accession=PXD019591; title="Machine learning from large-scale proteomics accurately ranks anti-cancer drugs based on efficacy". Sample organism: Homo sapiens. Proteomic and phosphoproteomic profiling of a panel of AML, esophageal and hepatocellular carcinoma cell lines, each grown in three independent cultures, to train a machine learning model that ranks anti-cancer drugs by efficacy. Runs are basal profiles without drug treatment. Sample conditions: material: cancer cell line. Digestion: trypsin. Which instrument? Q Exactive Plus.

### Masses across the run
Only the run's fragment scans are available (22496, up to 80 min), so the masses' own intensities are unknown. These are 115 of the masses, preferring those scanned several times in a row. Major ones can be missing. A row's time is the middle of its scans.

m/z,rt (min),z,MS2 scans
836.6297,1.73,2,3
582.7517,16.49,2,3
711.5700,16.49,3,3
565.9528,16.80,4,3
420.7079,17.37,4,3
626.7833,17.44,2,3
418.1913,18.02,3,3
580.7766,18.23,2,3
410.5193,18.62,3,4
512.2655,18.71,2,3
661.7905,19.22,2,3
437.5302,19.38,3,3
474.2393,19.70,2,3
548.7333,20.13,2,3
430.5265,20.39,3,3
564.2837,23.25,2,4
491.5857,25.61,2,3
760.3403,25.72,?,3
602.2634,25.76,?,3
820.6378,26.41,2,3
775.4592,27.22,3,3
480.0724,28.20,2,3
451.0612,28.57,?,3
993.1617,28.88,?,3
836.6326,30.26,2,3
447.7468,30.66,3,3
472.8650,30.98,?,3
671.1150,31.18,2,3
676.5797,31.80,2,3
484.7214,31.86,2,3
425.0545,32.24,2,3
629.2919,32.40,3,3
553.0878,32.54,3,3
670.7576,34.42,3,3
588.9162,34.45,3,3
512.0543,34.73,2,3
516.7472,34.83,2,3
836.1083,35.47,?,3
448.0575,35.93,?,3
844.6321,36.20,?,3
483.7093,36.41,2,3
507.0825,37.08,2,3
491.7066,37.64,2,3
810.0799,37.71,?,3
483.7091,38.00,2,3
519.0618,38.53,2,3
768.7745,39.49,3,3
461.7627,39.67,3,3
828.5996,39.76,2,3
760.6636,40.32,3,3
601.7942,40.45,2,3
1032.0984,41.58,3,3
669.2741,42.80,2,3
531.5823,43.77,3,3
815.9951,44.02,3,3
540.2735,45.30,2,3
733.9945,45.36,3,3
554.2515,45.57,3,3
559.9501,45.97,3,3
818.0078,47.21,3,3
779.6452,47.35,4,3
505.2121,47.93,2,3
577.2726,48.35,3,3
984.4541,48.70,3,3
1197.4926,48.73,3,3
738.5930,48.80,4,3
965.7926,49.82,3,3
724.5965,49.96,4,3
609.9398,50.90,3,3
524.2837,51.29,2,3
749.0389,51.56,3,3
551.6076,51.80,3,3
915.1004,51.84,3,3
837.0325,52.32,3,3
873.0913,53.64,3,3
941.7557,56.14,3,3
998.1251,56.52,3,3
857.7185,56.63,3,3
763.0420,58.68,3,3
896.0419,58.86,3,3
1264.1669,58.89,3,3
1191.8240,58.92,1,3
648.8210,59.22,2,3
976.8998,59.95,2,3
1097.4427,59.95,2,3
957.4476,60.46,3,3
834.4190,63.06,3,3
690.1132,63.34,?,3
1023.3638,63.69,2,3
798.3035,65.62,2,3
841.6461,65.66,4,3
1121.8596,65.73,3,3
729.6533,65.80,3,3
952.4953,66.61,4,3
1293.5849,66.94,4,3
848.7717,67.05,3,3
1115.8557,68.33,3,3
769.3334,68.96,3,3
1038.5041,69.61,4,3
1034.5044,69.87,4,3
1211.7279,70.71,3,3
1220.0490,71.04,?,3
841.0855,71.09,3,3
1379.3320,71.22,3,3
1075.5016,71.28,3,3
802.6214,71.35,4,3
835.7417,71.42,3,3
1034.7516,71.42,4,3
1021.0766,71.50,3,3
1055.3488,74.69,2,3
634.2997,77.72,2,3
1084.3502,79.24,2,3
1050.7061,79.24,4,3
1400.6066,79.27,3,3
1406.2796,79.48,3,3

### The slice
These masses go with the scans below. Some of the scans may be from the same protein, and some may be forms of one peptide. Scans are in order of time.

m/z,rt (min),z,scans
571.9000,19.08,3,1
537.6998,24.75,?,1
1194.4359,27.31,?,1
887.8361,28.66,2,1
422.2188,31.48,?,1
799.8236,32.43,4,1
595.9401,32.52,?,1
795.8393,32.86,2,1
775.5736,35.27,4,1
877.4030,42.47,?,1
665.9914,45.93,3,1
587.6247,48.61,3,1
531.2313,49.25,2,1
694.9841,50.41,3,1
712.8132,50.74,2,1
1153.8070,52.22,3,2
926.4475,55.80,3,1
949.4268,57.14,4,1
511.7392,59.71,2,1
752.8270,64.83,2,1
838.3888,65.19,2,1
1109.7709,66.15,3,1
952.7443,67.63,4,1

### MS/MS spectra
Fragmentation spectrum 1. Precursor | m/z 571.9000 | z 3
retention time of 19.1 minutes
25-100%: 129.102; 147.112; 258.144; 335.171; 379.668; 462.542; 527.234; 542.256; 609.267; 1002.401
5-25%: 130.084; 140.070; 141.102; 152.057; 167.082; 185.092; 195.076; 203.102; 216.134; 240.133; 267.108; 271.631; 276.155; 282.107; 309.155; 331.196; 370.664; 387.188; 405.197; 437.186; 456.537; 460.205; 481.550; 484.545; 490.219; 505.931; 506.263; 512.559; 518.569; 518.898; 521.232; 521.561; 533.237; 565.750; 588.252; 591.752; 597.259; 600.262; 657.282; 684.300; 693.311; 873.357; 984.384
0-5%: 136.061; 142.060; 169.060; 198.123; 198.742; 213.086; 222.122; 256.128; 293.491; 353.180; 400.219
Best match: ETS[Phospho]VSKEDTDHEEK [70%] / ETSVS[Phospho]KEDTDHEEK [20%] / ET[Phospho]SVSKEDTDHEEK [5%]
The site of the modification is ambiguous.
Ion assignments (best match):
y1-H2O 129.102
y1-NH3 130.084
y1 147.112
internal-SK-H2O 198.123
y3²⁺ 203.102
b2-H2O 213.086
internal-SK 216.134
y2-H2O 258.144
internal-HE 267.108
y4²⁺ 271.631
y2 276.155
y6-H2O²⁺ 370.664
y6²⁺ 379.668
y3-H2O 387.188
y3 405.197
y7²⁺ 437.186
internal-SKED 460.205
y4 542.256
y9²⁺ 565.750
y10-H2O²⁺ 600.262
y10²⁺ 609.267
y5 657.282
y12-H3PO4²⁺ 693.311
y7 873.357
y8-H2O 984.384
y8 1002.401

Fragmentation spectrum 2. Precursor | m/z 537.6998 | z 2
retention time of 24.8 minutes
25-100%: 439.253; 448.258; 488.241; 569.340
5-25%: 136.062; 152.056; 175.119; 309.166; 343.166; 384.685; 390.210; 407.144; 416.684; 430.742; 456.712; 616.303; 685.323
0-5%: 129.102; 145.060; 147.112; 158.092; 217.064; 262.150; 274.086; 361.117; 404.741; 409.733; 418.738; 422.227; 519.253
Best match: SGM[Oxidation]S[Phospho]PEQSR [99%]
Ion assignments:
b2 145.060
y1-NH3 158.092
y1 175.119
y2 262.150
b3-H2O 274.086
y6-H3PO4²⁺ 343.166
b4-H3PO4 361.117
y3 390.210
y7-H3PO4²⁺ 416.684
y4 519.253
y5 616.303
y6-H3PO4 685.323

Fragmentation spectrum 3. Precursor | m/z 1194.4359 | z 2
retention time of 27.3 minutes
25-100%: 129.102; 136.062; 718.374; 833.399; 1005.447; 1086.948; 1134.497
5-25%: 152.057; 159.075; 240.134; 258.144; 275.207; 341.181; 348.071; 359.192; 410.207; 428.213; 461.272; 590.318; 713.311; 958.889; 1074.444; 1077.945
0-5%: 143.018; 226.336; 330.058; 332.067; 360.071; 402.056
Best match: TGVTS[Phospho]TS[Phospho]DSEEEGDDQEGEKK [20%] / TGVTS[Phospho]TSDS[Phospho]EEEGDDQEGEKK [20%] / TGVTSTS[Phospho]DS[Phospho]EEEGDDQEGEKK [15%] / TGVTS[Phospho]T[Phospho]SDSEEEGDDQEGEKK [10%]
The site of the modification is ambiguous.
Ion assignments (best match):
y1-H2O 129.102
b2 159.075
b3-H2O 240.134
b3 258.144
y2 275.207
b4-H2O 341.181
b4 359.192
b5-H3PO4 428.213
y4 461.272
y5 590.318
y6 718.374
y7 833.399
y9 1005.447
y10 1134.497

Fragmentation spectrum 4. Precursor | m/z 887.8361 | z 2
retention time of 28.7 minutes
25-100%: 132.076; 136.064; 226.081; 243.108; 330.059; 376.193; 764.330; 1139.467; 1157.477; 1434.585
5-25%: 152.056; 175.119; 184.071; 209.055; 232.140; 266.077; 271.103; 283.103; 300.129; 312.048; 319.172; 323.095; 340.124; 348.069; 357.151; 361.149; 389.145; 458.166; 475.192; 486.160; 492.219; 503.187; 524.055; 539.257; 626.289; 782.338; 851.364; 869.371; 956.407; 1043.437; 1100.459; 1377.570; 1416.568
Best match: NQGGYGGSSSSS[Phospho]SYGSGR [50%] / NQGGYGGSSSS[Phospho]SSYGSGR [35%] / NQGGYGGSSS[Phospho]SSSYGSGR [5%]
The site of the modification is ambiguous.
Ion assignments (best match):
y1 175.119
b2-NH3 226.081
y2 232.140
b2 243.108
b3-NH3 283.103
b3 300.129
y3 319.172
b4-NH3 340.124
b4 357.151
y4 376.193
b5-NH3 503.187
y5 539.257
y6 626.289
y8-H3PO4 782.338
y9-H3PO4 869.371
y10-H3PO4 956.407
y11-H3PO4 1043.437
y12-H3PO4 1100.459
y13-H3PO4 1157.477
y15-H3PO4 1377.570
y16-H3PO4 1434.585

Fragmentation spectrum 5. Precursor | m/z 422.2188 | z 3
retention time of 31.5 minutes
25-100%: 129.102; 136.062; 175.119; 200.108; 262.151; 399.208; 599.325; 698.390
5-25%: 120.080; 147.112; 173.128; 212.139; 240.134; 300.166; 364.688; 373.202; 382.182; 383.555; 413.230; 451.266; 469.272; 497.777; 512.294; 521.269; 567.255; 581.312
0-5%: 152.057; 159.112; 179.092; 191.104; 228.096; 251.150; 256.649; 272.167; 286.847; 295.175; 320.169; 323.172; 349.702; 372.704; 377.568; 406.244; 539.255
Best match: KT[Phospho]SGLVSLHSR [65%] / KTS[Phospho]GLVSLHSR [30%]
The site of the modification is ambiguous.
Ion assignments (best match):
y1 175.119
y3-H2O²⁺ 191.104
y3²⁺ 200.108
b2-H3PO4 212.139
internal-LH 251.150
y4²⁺ 256.649
y2 262.151
y5²⁺ 300.166
y6²⁺ 349.702
y3-NH3 382.182
y3 399.208
y7²⁺ 406.244
b5-H3PO4 469.272
y4 512.294
a5 539.255
b5 567.255
y5-H2O 581.312
y5 599.325
y6 698.390

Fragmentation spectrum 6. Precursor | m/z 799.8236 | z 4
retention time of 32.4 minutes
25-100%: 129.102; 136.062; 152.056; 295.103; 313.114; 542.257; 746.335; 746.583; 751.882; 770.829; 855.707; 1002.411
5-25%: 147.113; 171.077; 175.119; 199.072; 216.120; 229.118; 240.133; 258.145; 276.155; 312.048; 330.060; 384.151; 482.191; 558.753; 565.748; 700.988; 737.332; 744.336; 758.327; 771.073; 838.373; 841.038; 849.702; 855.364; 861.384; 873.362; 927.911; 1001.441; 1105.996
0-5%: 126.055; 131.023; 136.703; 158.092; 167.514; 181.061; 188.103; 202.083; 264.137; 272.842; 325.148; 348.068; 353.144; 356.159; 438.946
Best match: QSNAS[Phospho]SDVEVEEKETS[Phospho]VSKEDTDHEEK [25%] / QSNAS[Phospho]SDVEVEEKETSVS[Phospho]KEDTDHEEK [15%] / QSNASS[Phospho]DVEVEEKETS[Phospho]VSKEDTDHEEK [15%] / QSNASS[Phospho]DVEVEEKETSVS[Phospho]KEDTDHEEK [10%]
The site of the modification is ambiguous.
Ion assignments (best match):
y1-H2O 129.102
y1 147.113
a2 188.103
b2-NH3 199.072
y2-H2O 258.145
y2 276.155
b3-NH3 313.114
b4-NH3 384.151
y4 542.257
y9²⁺ 565.748
y6 758.327
y7-H2O 855.364
y7 873.362
y17-H3PO4²⁺ 1001.441
y8 1002.411

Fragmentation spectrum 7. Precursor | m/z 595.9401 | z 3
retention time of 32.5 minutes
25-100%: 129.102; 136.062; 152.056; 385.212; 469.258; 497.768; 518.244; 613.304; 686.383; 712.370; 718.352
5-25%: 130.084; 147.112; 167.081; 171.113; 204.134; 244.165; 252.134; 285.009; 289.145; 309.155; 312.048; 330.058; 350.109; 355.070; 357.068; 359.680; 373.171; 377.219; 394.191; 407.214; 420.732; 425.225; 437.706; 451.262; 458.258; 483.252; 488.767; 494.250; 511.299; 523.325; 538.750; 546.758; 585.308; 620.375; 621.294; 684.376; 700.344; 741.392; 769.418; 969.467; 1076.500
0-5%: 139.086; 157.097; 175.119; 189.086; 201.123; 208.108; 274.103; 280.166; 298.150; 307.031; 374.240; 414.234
Best match: AVSLDSPVS[Phospho]VGSS[Phospho]PPVK [20%] / AVSLDSPVS[Phospho]VGS[Phospho]SPPVK [15%] / AVSLDS[Phospho]PVS[Phospho]VGSSPPVK [10%]
The site of the modification is ambiguous.
Ion assignments (best match):
y1-H2O 129.102
y1-NH3 130.084
y1 147.112
b2 171.113
b8 769.418

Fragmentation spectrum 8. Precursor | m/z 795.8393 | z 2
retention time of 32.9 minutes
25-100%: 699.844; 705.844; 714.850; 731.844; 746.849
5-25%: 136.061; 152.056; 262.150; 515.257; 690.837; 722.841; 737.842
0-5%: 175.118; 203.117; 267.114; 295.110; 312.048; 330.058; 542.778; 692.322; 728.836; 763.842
Best match: unassigned

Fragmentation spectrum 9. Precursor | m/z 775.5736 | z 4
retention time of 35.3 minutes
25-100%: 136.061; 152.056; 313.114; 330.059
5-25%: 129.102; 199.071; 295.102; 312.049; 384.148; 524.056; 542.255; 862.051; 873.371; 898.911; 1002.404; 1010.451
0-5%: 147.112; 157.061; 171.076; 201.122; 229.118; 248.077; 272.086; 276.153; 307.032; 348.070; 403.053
Best match: [Gln->pyro-Glu]-QSNASS[Phospho]DVEVEEKETSVSKEDTDHEEK [50%] / [Gln->pyro-Glu]-QSNAS[Phospho]SDVEVEEKETSVSKEDTDHEEK [20%] / [Gln->pyro-Glu]-QSNASSDVEVEEKETSVS[Phospho]KEDTDHEEK [10%] / [Gln->pyro-Glu]-QSNASSDVEVEEKETS[Phospho]VSKEDTDHEEK [10%]
The site of the modification is ambiguous.
Ion assignments (best match):
y1-H2O 129.102
y1 147.112
a2 171.076
b2 199.071
y2 276.153
b3-H2O 295.102
b3 313.114
b4 384.148
y4 542.255
y8 1002.404
y17²⁺ 1010.451

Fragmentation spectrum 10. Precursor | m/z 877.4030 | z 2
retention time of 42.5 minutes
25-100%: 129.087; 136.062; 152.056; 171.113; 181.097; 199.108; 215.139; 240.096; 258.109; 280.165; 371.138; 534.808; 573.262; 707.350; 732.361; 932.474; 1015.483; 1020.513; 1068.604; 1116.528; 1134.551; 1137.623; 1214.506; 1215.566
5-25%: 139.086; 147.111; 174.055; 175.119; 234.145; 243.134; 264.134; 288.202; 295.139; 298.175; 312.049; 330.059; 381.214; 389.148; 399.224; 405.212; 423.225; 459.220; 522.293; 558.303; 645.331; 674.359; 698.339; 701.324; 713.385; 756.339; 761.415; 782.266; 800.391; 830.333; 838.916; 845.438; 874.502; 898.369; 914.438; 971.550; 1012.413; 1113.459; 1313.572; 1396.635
Best match: ELPTVTTNVQNS[Phospho]QDK [99%]
Ion assignments:
y1 147.111
a2 215.139
b2 243.134
internal-PTV-H2O 280.165
internal-PTV 298.175
internal-PTVT 399.224
b4-H2O 423.225
y4-H3PO4 459.220
b5-H2O 522.293
y5-H3PO4 573.262
y6-H3PO4 701.324
y13-H3PO4²⁺ 707.350
y13²⁺ 756.339
y6-NH3 782.266
y7-H3PO4 800.391
y7 898.369
y8-H3PO4 914.438
y8 1012.413
y9-H3PO4 1015.483
y9 1113.459
y10-H3PO4 1116.528
y10 1214.506
y11 1313.572

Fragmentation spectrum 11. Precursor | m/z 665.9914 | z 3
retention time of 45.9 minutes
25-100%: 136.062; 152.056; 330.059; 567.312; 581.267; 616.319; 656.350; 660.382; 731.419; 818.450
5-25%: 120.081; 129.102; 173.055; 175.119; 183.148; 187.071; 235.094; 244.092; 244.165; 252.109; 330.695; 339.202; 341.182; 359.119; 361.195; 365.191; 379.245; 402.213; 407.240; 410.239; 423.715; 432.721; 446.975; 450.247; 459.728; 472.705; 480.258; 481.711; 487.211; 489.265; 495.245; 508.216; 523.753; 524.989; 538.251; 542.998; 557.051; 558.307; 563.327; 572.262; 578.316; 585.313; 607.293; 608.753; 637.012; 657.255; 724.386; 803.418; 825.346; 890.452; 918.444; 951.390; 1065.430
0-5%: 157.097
Best match: NHLGNNDGENLSAPLQFR [99%]
Ion assignments:
imm. F 120.081
y1 175.119
b2 252.109
y5²⁺ 330.695
internal-PLQ 339.202
b3 365.191
internal-APLQ 410.239
y3 450.247
y4 563.327
y11²⁺ 616.319
y5 660.382
y6 731.419
y7 818.450
b9 951.390
b10 1065.430

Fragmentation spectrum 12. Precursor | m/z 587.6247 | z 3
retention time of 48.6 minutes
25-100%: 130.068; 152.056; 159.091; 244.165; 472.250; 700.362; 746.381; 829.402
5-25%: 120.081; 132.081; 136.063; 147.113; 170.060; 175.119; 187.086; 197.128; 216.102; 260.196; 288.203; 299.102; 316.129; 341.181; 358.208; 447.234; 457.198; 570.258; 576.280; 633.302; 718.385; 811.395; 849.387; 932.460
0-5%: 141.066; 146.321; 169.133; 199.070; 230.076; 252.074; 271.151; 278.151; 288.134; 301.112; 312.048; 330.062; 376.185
Best match: KGFNEGLWEIDNNPK [99%]
Ion assignments:
imm. F 120.081
y1 147.113
imm. W 159.091
internal-DN 230.076
y2 244.165
internal-WE-CO 288.134
internal-NEG 301.112
internal-WE 316.129
y3-NH3 341.181
y3 358.208
b4 447.234
y4 472.250
b5 576.280
b6 633.302
y6 700.362
a7 718.385
b7 746.381
y7-H2O 811.395
y7 829.402
b8 932.460

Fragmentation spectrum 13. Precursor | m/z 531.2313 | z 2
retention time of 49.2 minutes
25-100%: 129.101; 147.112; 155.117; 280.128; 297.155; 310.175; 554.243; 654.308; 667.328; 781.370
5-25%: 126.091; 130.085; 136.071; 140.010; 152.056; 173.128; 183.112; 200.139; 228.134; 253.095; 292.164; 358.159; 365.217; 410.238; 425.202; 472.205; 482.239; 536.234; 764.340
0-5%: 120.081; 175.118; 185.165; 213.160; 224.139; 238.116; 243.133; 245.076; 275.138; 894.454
Best match: S[Phospho]LNLEDYK [99%]
Ion assignments:
y1-H2O 129.101
y1-NH3 130.085
a1 140.010
y1 147.112
b2-H3PO4 183.112
internal-LN-CO 200.139
internal-LN 228.134
internal-LE 243.133
internal-ED 245.076
a2 253.095
y2-H2O 292.164
b3-H3PO4 297.155
y2 310.175
internal-LED 358.159
b4-H3PO4 410.238
y3 425.202
internal-NLED 472.205
p-H3PO4²⁺ 482.239
y4-H2O 536.234
y4 554.243
b6-H3PO4 654.308
y5 667.328
y6-NH3 764.340
y6 781.370
y7 894.454

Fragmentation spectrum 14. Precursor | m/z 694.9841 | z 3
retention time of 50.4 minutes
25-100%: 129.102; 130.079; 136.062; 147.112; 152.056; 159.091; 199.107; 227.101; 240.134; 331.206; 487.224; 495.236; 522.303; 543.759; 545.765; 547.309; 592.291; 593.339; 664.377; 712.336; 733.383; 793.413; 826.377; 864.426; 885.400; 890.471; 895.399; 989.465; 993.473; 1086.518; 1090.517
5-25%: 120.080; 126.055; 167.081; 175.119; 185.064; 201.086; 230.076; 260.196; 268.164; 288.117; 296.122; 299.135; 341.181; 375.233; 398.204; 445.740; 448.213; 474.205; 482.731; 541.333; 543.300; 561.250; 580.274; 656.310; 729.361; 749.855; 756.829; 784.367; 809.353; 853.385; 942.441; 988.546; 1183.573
Best match: GAADEVEVEPPEPPGPVAS[Phospho]R [60%]
Ion assignments:
y9²⁺ 495.236
y11-H3PO4²⁺ 543.300
y10²⁺ 543.759
y11²⁺ 592.291
y17²⁺ 942.441
y10-H3PO4 988.546
y9 989.465
y10 1086.518
y11 1183.573

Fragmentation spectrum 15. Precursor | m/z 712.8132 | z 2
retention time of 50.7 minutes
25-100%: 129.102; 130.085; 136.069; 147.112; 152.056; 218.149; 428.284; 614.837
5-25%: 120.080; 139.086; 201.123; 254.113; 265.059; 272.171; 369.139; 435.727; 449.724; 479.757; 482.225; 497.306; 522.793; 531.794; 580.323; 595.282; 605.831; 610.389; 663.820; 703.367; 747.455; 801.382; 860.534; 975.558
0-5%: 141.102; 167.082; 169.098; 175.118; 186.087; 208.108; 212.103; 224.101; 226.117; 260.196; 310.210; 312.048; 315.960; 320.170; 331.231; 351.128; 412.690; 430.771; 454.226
Best match: S[Phospho]PSDLHIS[Phospho]PLAK [99%]
Ion assignments:
y1-H2O 129.102
y1-NH3 130.085
y1 147.112
b2-H3PO4 167.082
y2-NH3 201.123
y2 218.149
b3-H3PO4 254.113
b2 265.059
y3 331.231
b4-H3PO4 369.139
y4 428.284
y8-H3PO4²⁺ 430.771
y8²⁺ 479.757
b5-H3PO4 482.225
y5-H3PO4 497.306
y10-H3PO4²⁺ 531.794
y11-H3PO4²⁺ 580.323
y5 595.282
y6-H3PO4 610.389
p-H3PO4²⁺ 663.820
y7-H3PO4 747.455
y8-H3PO4 860.534
y9-H3PO4 975.558

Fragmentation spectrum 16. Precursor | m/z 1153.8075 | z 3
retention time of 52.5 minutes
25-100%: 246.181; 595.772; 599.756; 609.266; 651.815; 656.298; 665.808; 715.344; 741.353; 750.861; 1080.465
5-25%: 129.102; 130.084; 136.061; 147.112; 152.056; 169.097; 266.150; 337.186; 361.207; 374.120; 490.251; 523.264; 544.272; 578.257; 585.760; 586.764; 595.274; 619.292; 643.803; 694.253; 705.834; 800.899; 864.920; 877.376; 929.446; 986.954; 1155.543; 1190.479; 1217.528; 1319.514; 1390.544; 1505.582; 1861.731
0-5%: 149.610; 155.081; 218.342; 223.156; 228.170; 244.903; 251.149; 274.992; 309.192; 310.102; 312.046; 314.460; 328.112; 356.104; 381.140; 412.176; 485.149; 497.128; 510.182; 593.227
Best match: not identified

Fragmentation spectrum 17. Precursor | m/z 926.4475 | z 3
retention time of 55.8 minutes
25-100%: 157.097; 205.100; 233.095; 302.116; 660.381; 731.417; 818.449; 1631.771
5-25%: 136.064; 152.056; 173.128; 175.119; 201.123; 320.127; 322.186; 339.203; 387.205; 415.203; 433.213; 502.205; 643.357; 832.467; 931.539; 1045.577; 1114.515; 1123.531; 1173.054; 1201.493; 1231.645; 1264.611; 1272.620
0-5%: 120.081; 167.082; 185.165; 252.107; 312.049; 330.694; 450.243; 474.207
Compared with scan 11, the neutral mass is about 781.37 Da heavier. The peaks in common include scan 11's y1, y3, y5, y5²⁺, y6 and y7.
Best match: TMSIVSYNHLGNNDGENLSAPLQFR [99%]
Ion assignments:
imm. F 120.081
internal-SI-CO 173.128
y1 175.119
internal-SI 201.123
a2 205.100
b2 233.095
internal-NH 252.107
b3-H2O 302.116
b3 320.127
y2 322.186
y5²⁺ 330.694
internal-PLQ 339.203
b4-H2O 415.203
b4 433.213
y3 450.243
internal-SYNH 502.205
y5-NH3 643.357
y5 660.381
y6 731.417
y7 818.449
y8 931.539
y9 1045.577
y20-H2O²⁺ 1114.515
y20²⁺ 1123.531
y21²⁺ 1173.054
y11 1231.645
y23-NH3²⁺ 1264.611
y15 1631.771

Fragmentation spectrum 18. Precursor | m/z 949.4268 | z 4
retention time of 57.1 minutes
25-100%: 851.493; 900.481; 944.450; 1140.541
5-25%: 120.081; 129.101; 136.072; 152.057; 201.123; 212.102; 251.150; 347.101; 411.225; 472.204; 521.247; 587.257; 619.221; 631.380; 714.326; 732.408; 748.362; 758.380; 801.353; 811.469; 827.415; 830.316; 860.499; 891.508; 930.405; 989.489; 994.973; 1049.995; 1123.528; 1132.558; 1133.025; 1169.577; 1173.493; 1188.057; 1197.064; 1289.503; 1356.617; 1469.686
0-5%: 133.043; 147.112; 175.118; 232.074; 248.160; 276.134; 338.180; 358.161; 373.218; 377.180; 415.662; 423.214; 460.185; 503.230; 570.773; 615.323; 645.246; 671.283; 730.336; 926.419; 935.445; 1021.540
Best match: LHSS[Phospho]NPNLC[Carbamidomethyl]ADIEFQTPPSHLTDPLESSTDYTK [85%] / LHS[Phospho]SNPNLC[Carbamidomethyl]ADIEFQTPPSHLTDPLESSTDYTK [15%]
The site of the modification is ambiguous.
Ion assignments (best match):
imm. F 120.081
y1-H2O 129.101
imm. C(cam) 133.043
y1 147.112
internal-NP 212.102
internal-C[Carbamidomethyl]A 232.074
y2 248.160
b2 251.150
internal-FQ 276.134
b3 338.180
internal-C[Carbamidomethyl]AD 347.101
internal-DIE 358.161
internal-FQT 377.180
y3 411.225
b7²⁺ 415.662
b8-H3PO4²⁺ 423.214
internal-LC[Carbamidomethyl]AD 460.185
b8²⁺ 472.204
b9-H3PO4²⁺ 503.230
b5-H3PO4 521.247
y10²⁺ 570.773
b5 619.221
b11²⁺ 645.246
internal-PNLC[Carbamidomethyl]AD 671.283
y6 714.326
y7 801.353
b7 830.316
y8 930.405
y17-H2O²⁺ 935.445
y17²⁺ 944.450
y18²⁺ 994.973
y19-H2O²⁺ 1049.995
y10 1140.541
y21-H2O²⁺ 1188.057
y21²⁺ 1197.064
b11 1289.503
y12 1356.617
y13 1469.686

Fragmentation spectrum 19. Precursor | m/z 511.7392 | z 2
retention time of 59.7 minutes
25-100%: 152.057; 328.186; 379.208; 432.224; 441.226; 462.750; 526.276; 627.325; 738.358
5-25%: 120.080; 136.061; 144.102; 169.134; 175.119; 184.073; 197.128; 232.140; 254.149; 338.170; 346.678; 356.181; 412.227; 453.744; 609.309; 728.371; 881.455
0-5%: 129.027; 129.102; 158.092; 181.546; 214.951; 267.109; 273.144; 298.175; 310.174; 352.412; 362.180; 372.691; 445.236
Best match: T[Phospho]LTTFFGR [99%]
Ion assignments:
imm. F 120.080
y1-NH3 158.092
y1 175.119
b2-H3PO4 197.128
y2 232.140
a2 267.109
b3-H3PO4 298.175
y3-NH3 362.180
y3 379.208
y7-H2O²⁺ 412.227
p-H3PO4²⁺ 462.750
y4 526.276
y5-H2O 609.309
y5 627.325
y6 728.371

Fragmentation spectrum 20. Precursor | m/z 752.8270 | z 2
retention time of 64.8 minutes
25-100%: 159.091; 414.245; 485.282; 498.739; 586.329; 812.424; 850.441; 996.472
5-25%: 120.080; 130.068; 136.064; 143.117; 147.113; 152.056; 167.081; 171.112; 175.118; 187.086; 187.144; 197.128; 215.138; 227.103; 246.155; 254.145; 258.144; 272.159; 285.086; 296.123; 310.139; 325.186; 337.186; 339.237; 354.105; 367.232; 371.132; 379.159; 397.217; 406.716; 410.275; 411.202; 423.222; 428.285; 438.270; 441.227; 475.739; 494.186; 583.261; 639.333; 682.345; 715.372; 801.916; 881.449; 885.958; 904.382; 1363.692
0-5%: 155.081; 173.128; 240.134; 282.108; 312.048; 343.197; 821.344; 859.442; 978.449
Best match: [Gln->pyro-Glu]-QLWDS[Phospho]PETAPAAR [99%]
Ion assignments:
imm. W 159.091
y1 175.118
a2 197.128
internal-PE 227.103
internal-APA 240.134
y2 246.155
y4-NH3 397.217
y8²⁺ 406.716
b3 411.202
y4 414.245
y9-H3PO4²⁺ 441.227
y5 485.282
y10-H3PO4²⁺ 498.739
y6 586.329
y7 715.372
y8 812.424
b7-H3PO4 821.344
y9-H3PO4 881.449
y10-H3PO4 996.472

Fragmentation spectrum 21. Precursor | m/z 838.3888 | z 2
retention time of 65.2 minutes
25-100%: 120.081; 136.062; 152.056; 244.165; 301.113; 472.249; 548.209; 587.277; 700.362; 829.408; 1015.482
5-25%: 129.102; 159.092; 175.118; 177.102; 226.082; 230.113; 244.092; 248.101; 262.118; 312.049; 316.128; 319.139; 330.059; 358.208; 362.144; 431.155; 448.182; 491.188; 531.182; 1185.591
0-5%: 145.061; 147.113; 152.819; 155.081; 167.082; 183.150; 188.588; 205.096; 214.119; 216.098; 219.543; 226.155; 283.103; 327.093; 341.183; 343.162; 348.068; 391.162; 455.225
Compared with scan 12, this peptide measures about 85.09 Da lighter. Shared peaks include scan 12's y1, y2, y3, y4, y6 and y7. Moved by the same mass: that scan's b4 to 362.144 (b3 here), b5 to 491.188 (b4 here), b6 to 548.209 (b5 here).
Best match: [Carbamyl]-GFNEGLWEIDNNPK [85%]
Ion assignments:
imm. F 120.081
y1-H2O 129.102
y1 147.113
imm. W 159.092
internal-NE-CO 216.098
internal-NE-H2O 226.082
y2-H2O 226.155
internal-NE 244.092
y2 244.165
b2 248.101
internal-FN 262.118
internal-NEG-H2O 283.103
internal-NEG 301.113
internal-WE 316.128
y3-NH3 341.183
internal-IDN 343.162
y3 358.208
b3 362.144
internal-FNE 391.162
internal-FNEG 448.182
y4-NH3 455.225
y4 472.249
b4 491.188
b5-NH3 531.182
b5 548.209
y5 587.277
y6 700.362
y7 829.408
y8 1015.482
y10 1185.591

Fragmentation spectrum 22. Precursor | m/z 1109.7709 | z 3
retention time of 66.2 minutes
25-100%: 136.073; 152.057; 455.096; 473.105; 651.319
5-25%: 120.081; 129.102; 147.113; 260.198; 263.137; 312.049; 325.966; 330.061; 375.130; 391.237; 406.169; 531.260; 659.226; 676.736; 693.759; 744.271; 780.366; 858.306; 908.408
Best match: HLS[Phospho]PNDNENDTSYVIES[Phospho]DEDLEMEMLK [40%] / HLS[Phospho]PNDNENDTS[Phospho]YVIESDEDLEMEMLK [25%] / HLS[Phospho]PNDNENDT[Phospho]SYVIESDEDLEMEMLK [15%] / HLS[Phospho]PNDNENDTSY[Phospho]VIESDEDLEMEMLK [10%]
The site of the modification is ambiguous.
Ion assignments (best match):
y1-H2O 129.102
y1 147.113
y2 260.198
internal-YV 263.137
y3 391.237
y5 651.319
b6 744.271
y6 780.366
b7 858.306

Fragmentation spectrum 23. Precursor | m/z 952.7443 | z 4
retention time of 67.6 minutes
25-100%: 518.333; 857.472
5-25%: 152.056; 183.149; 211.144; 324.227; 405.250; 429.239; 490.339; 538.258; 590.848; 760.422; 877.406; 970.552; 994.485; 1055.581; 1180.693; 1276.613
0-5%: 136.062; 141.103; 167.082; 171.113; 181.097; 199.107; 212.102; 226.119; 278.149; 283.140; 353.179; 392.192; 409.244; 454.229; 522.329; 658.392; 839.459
Best match: no confident match

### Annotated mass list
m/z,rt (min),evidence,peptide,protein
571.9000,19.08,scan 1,ETS[Phospho]VSKEDTDHEEK (site uncertain),PSIP1
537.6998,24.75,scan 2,SGM[Oxidation]S[Phospho]PEQSR,SRRM2
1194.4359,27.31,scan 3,TGVTS[Phospho]TS[Phospho]DSEEEGDDQEGEKK (only a guess),"PSIP1, if the peptide is right"
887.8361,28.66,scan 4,NQGGYGGSSSSS[Phospho]SYGSGR (site uncertain),HNRNPA1 (or a close relative)
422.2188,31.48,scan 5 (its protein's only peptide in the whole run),KT[Phospho]SGLVSLHSR (site uncertain),PRKG2 (rests on one peptide)
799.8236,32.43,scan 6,QSNAS[Phospho]SDVEVEEKETS[Phospho]VSKEDTDHEEK (only a guess),"PSIP1, if the peptide is right"
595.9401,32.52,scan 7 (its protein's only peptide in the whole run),AVSLDSPVS[Phospho]VGSS[Phospho]PPVK (only a guess),"NCOA3, if the peptide is right (rests on one peptide)"
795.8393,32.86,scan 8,unknown,-
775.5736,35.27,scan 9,[Gln->pyro-Glu]-QSNASS[Phospho]DVEVEEKETSVSKEDTDHEEK (site uncertain),PSIP1
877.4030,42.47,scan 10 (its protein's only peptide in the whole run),ELPTVTTNVQNS[Phospho]QDK,RAD51AP1 (rests on one peptide)
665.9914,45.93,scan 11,NHLGNNDGENLSAPLQFR,ISYNA1
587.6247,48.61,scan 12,KGFNEGLWEIDNNPK,PSIP1
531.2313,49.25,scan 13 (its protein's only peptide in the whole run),S[Phospho]LNLEDYK,RTF1 (rests on one peptide)
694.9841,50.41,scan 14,GAADEVEVEPPEPPGPVAS[Phospho]R (uncertain),"NFATC2IP, if the peptide is right"
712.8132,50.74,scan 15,S[Phospho]PSDLHIS[Phospho]PLAK,WIZ
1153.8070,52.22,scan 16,unknown,-
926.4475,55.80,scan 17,TMSIVSYNHLGNNDGENLSAPLQFR,ISYNA1
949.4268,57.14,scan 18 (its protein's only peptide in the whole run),LHSS[Phospho]NPNLC[Carbamidomethyl]ADIEFQTPPSHLTDPLESSTDYTK (site uncertain),OSBPL6 (rests on one peptide)
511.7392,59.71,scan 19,T[Phospho]LTTFFGR,SPN
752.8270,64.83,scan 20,[Gln->pyro-Glu]-QLWDS[Phospho]PETAPAAR,FHOD1
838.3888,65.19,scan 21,[Carbamyl]-GFNEGLWEIDNNPK,PSIP1
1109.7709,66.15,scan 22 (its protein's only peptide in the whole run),HLS[Phospho]PNDNENDTSYVIES[Phospho]DEDLEMEMLK (site uncertain),WRN (rests on one peptide)
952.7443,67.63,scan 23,unknown,-

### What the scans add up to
- Scans 1, 9, 12 and 21: 4 peptides of PC4 and SFRS1-interacting protein (PSIP1, O75475). These scans cover residues 75-89 and 101-127 of its 530 residues. Scans 3 and 6 may belong here too.
- Scans 11 and 17: 2 peptides of Inositol-3-phosphate synthase 1 (ISYNA1, Q9NPH2). These scans cover residues 326-350 of its 558 residues.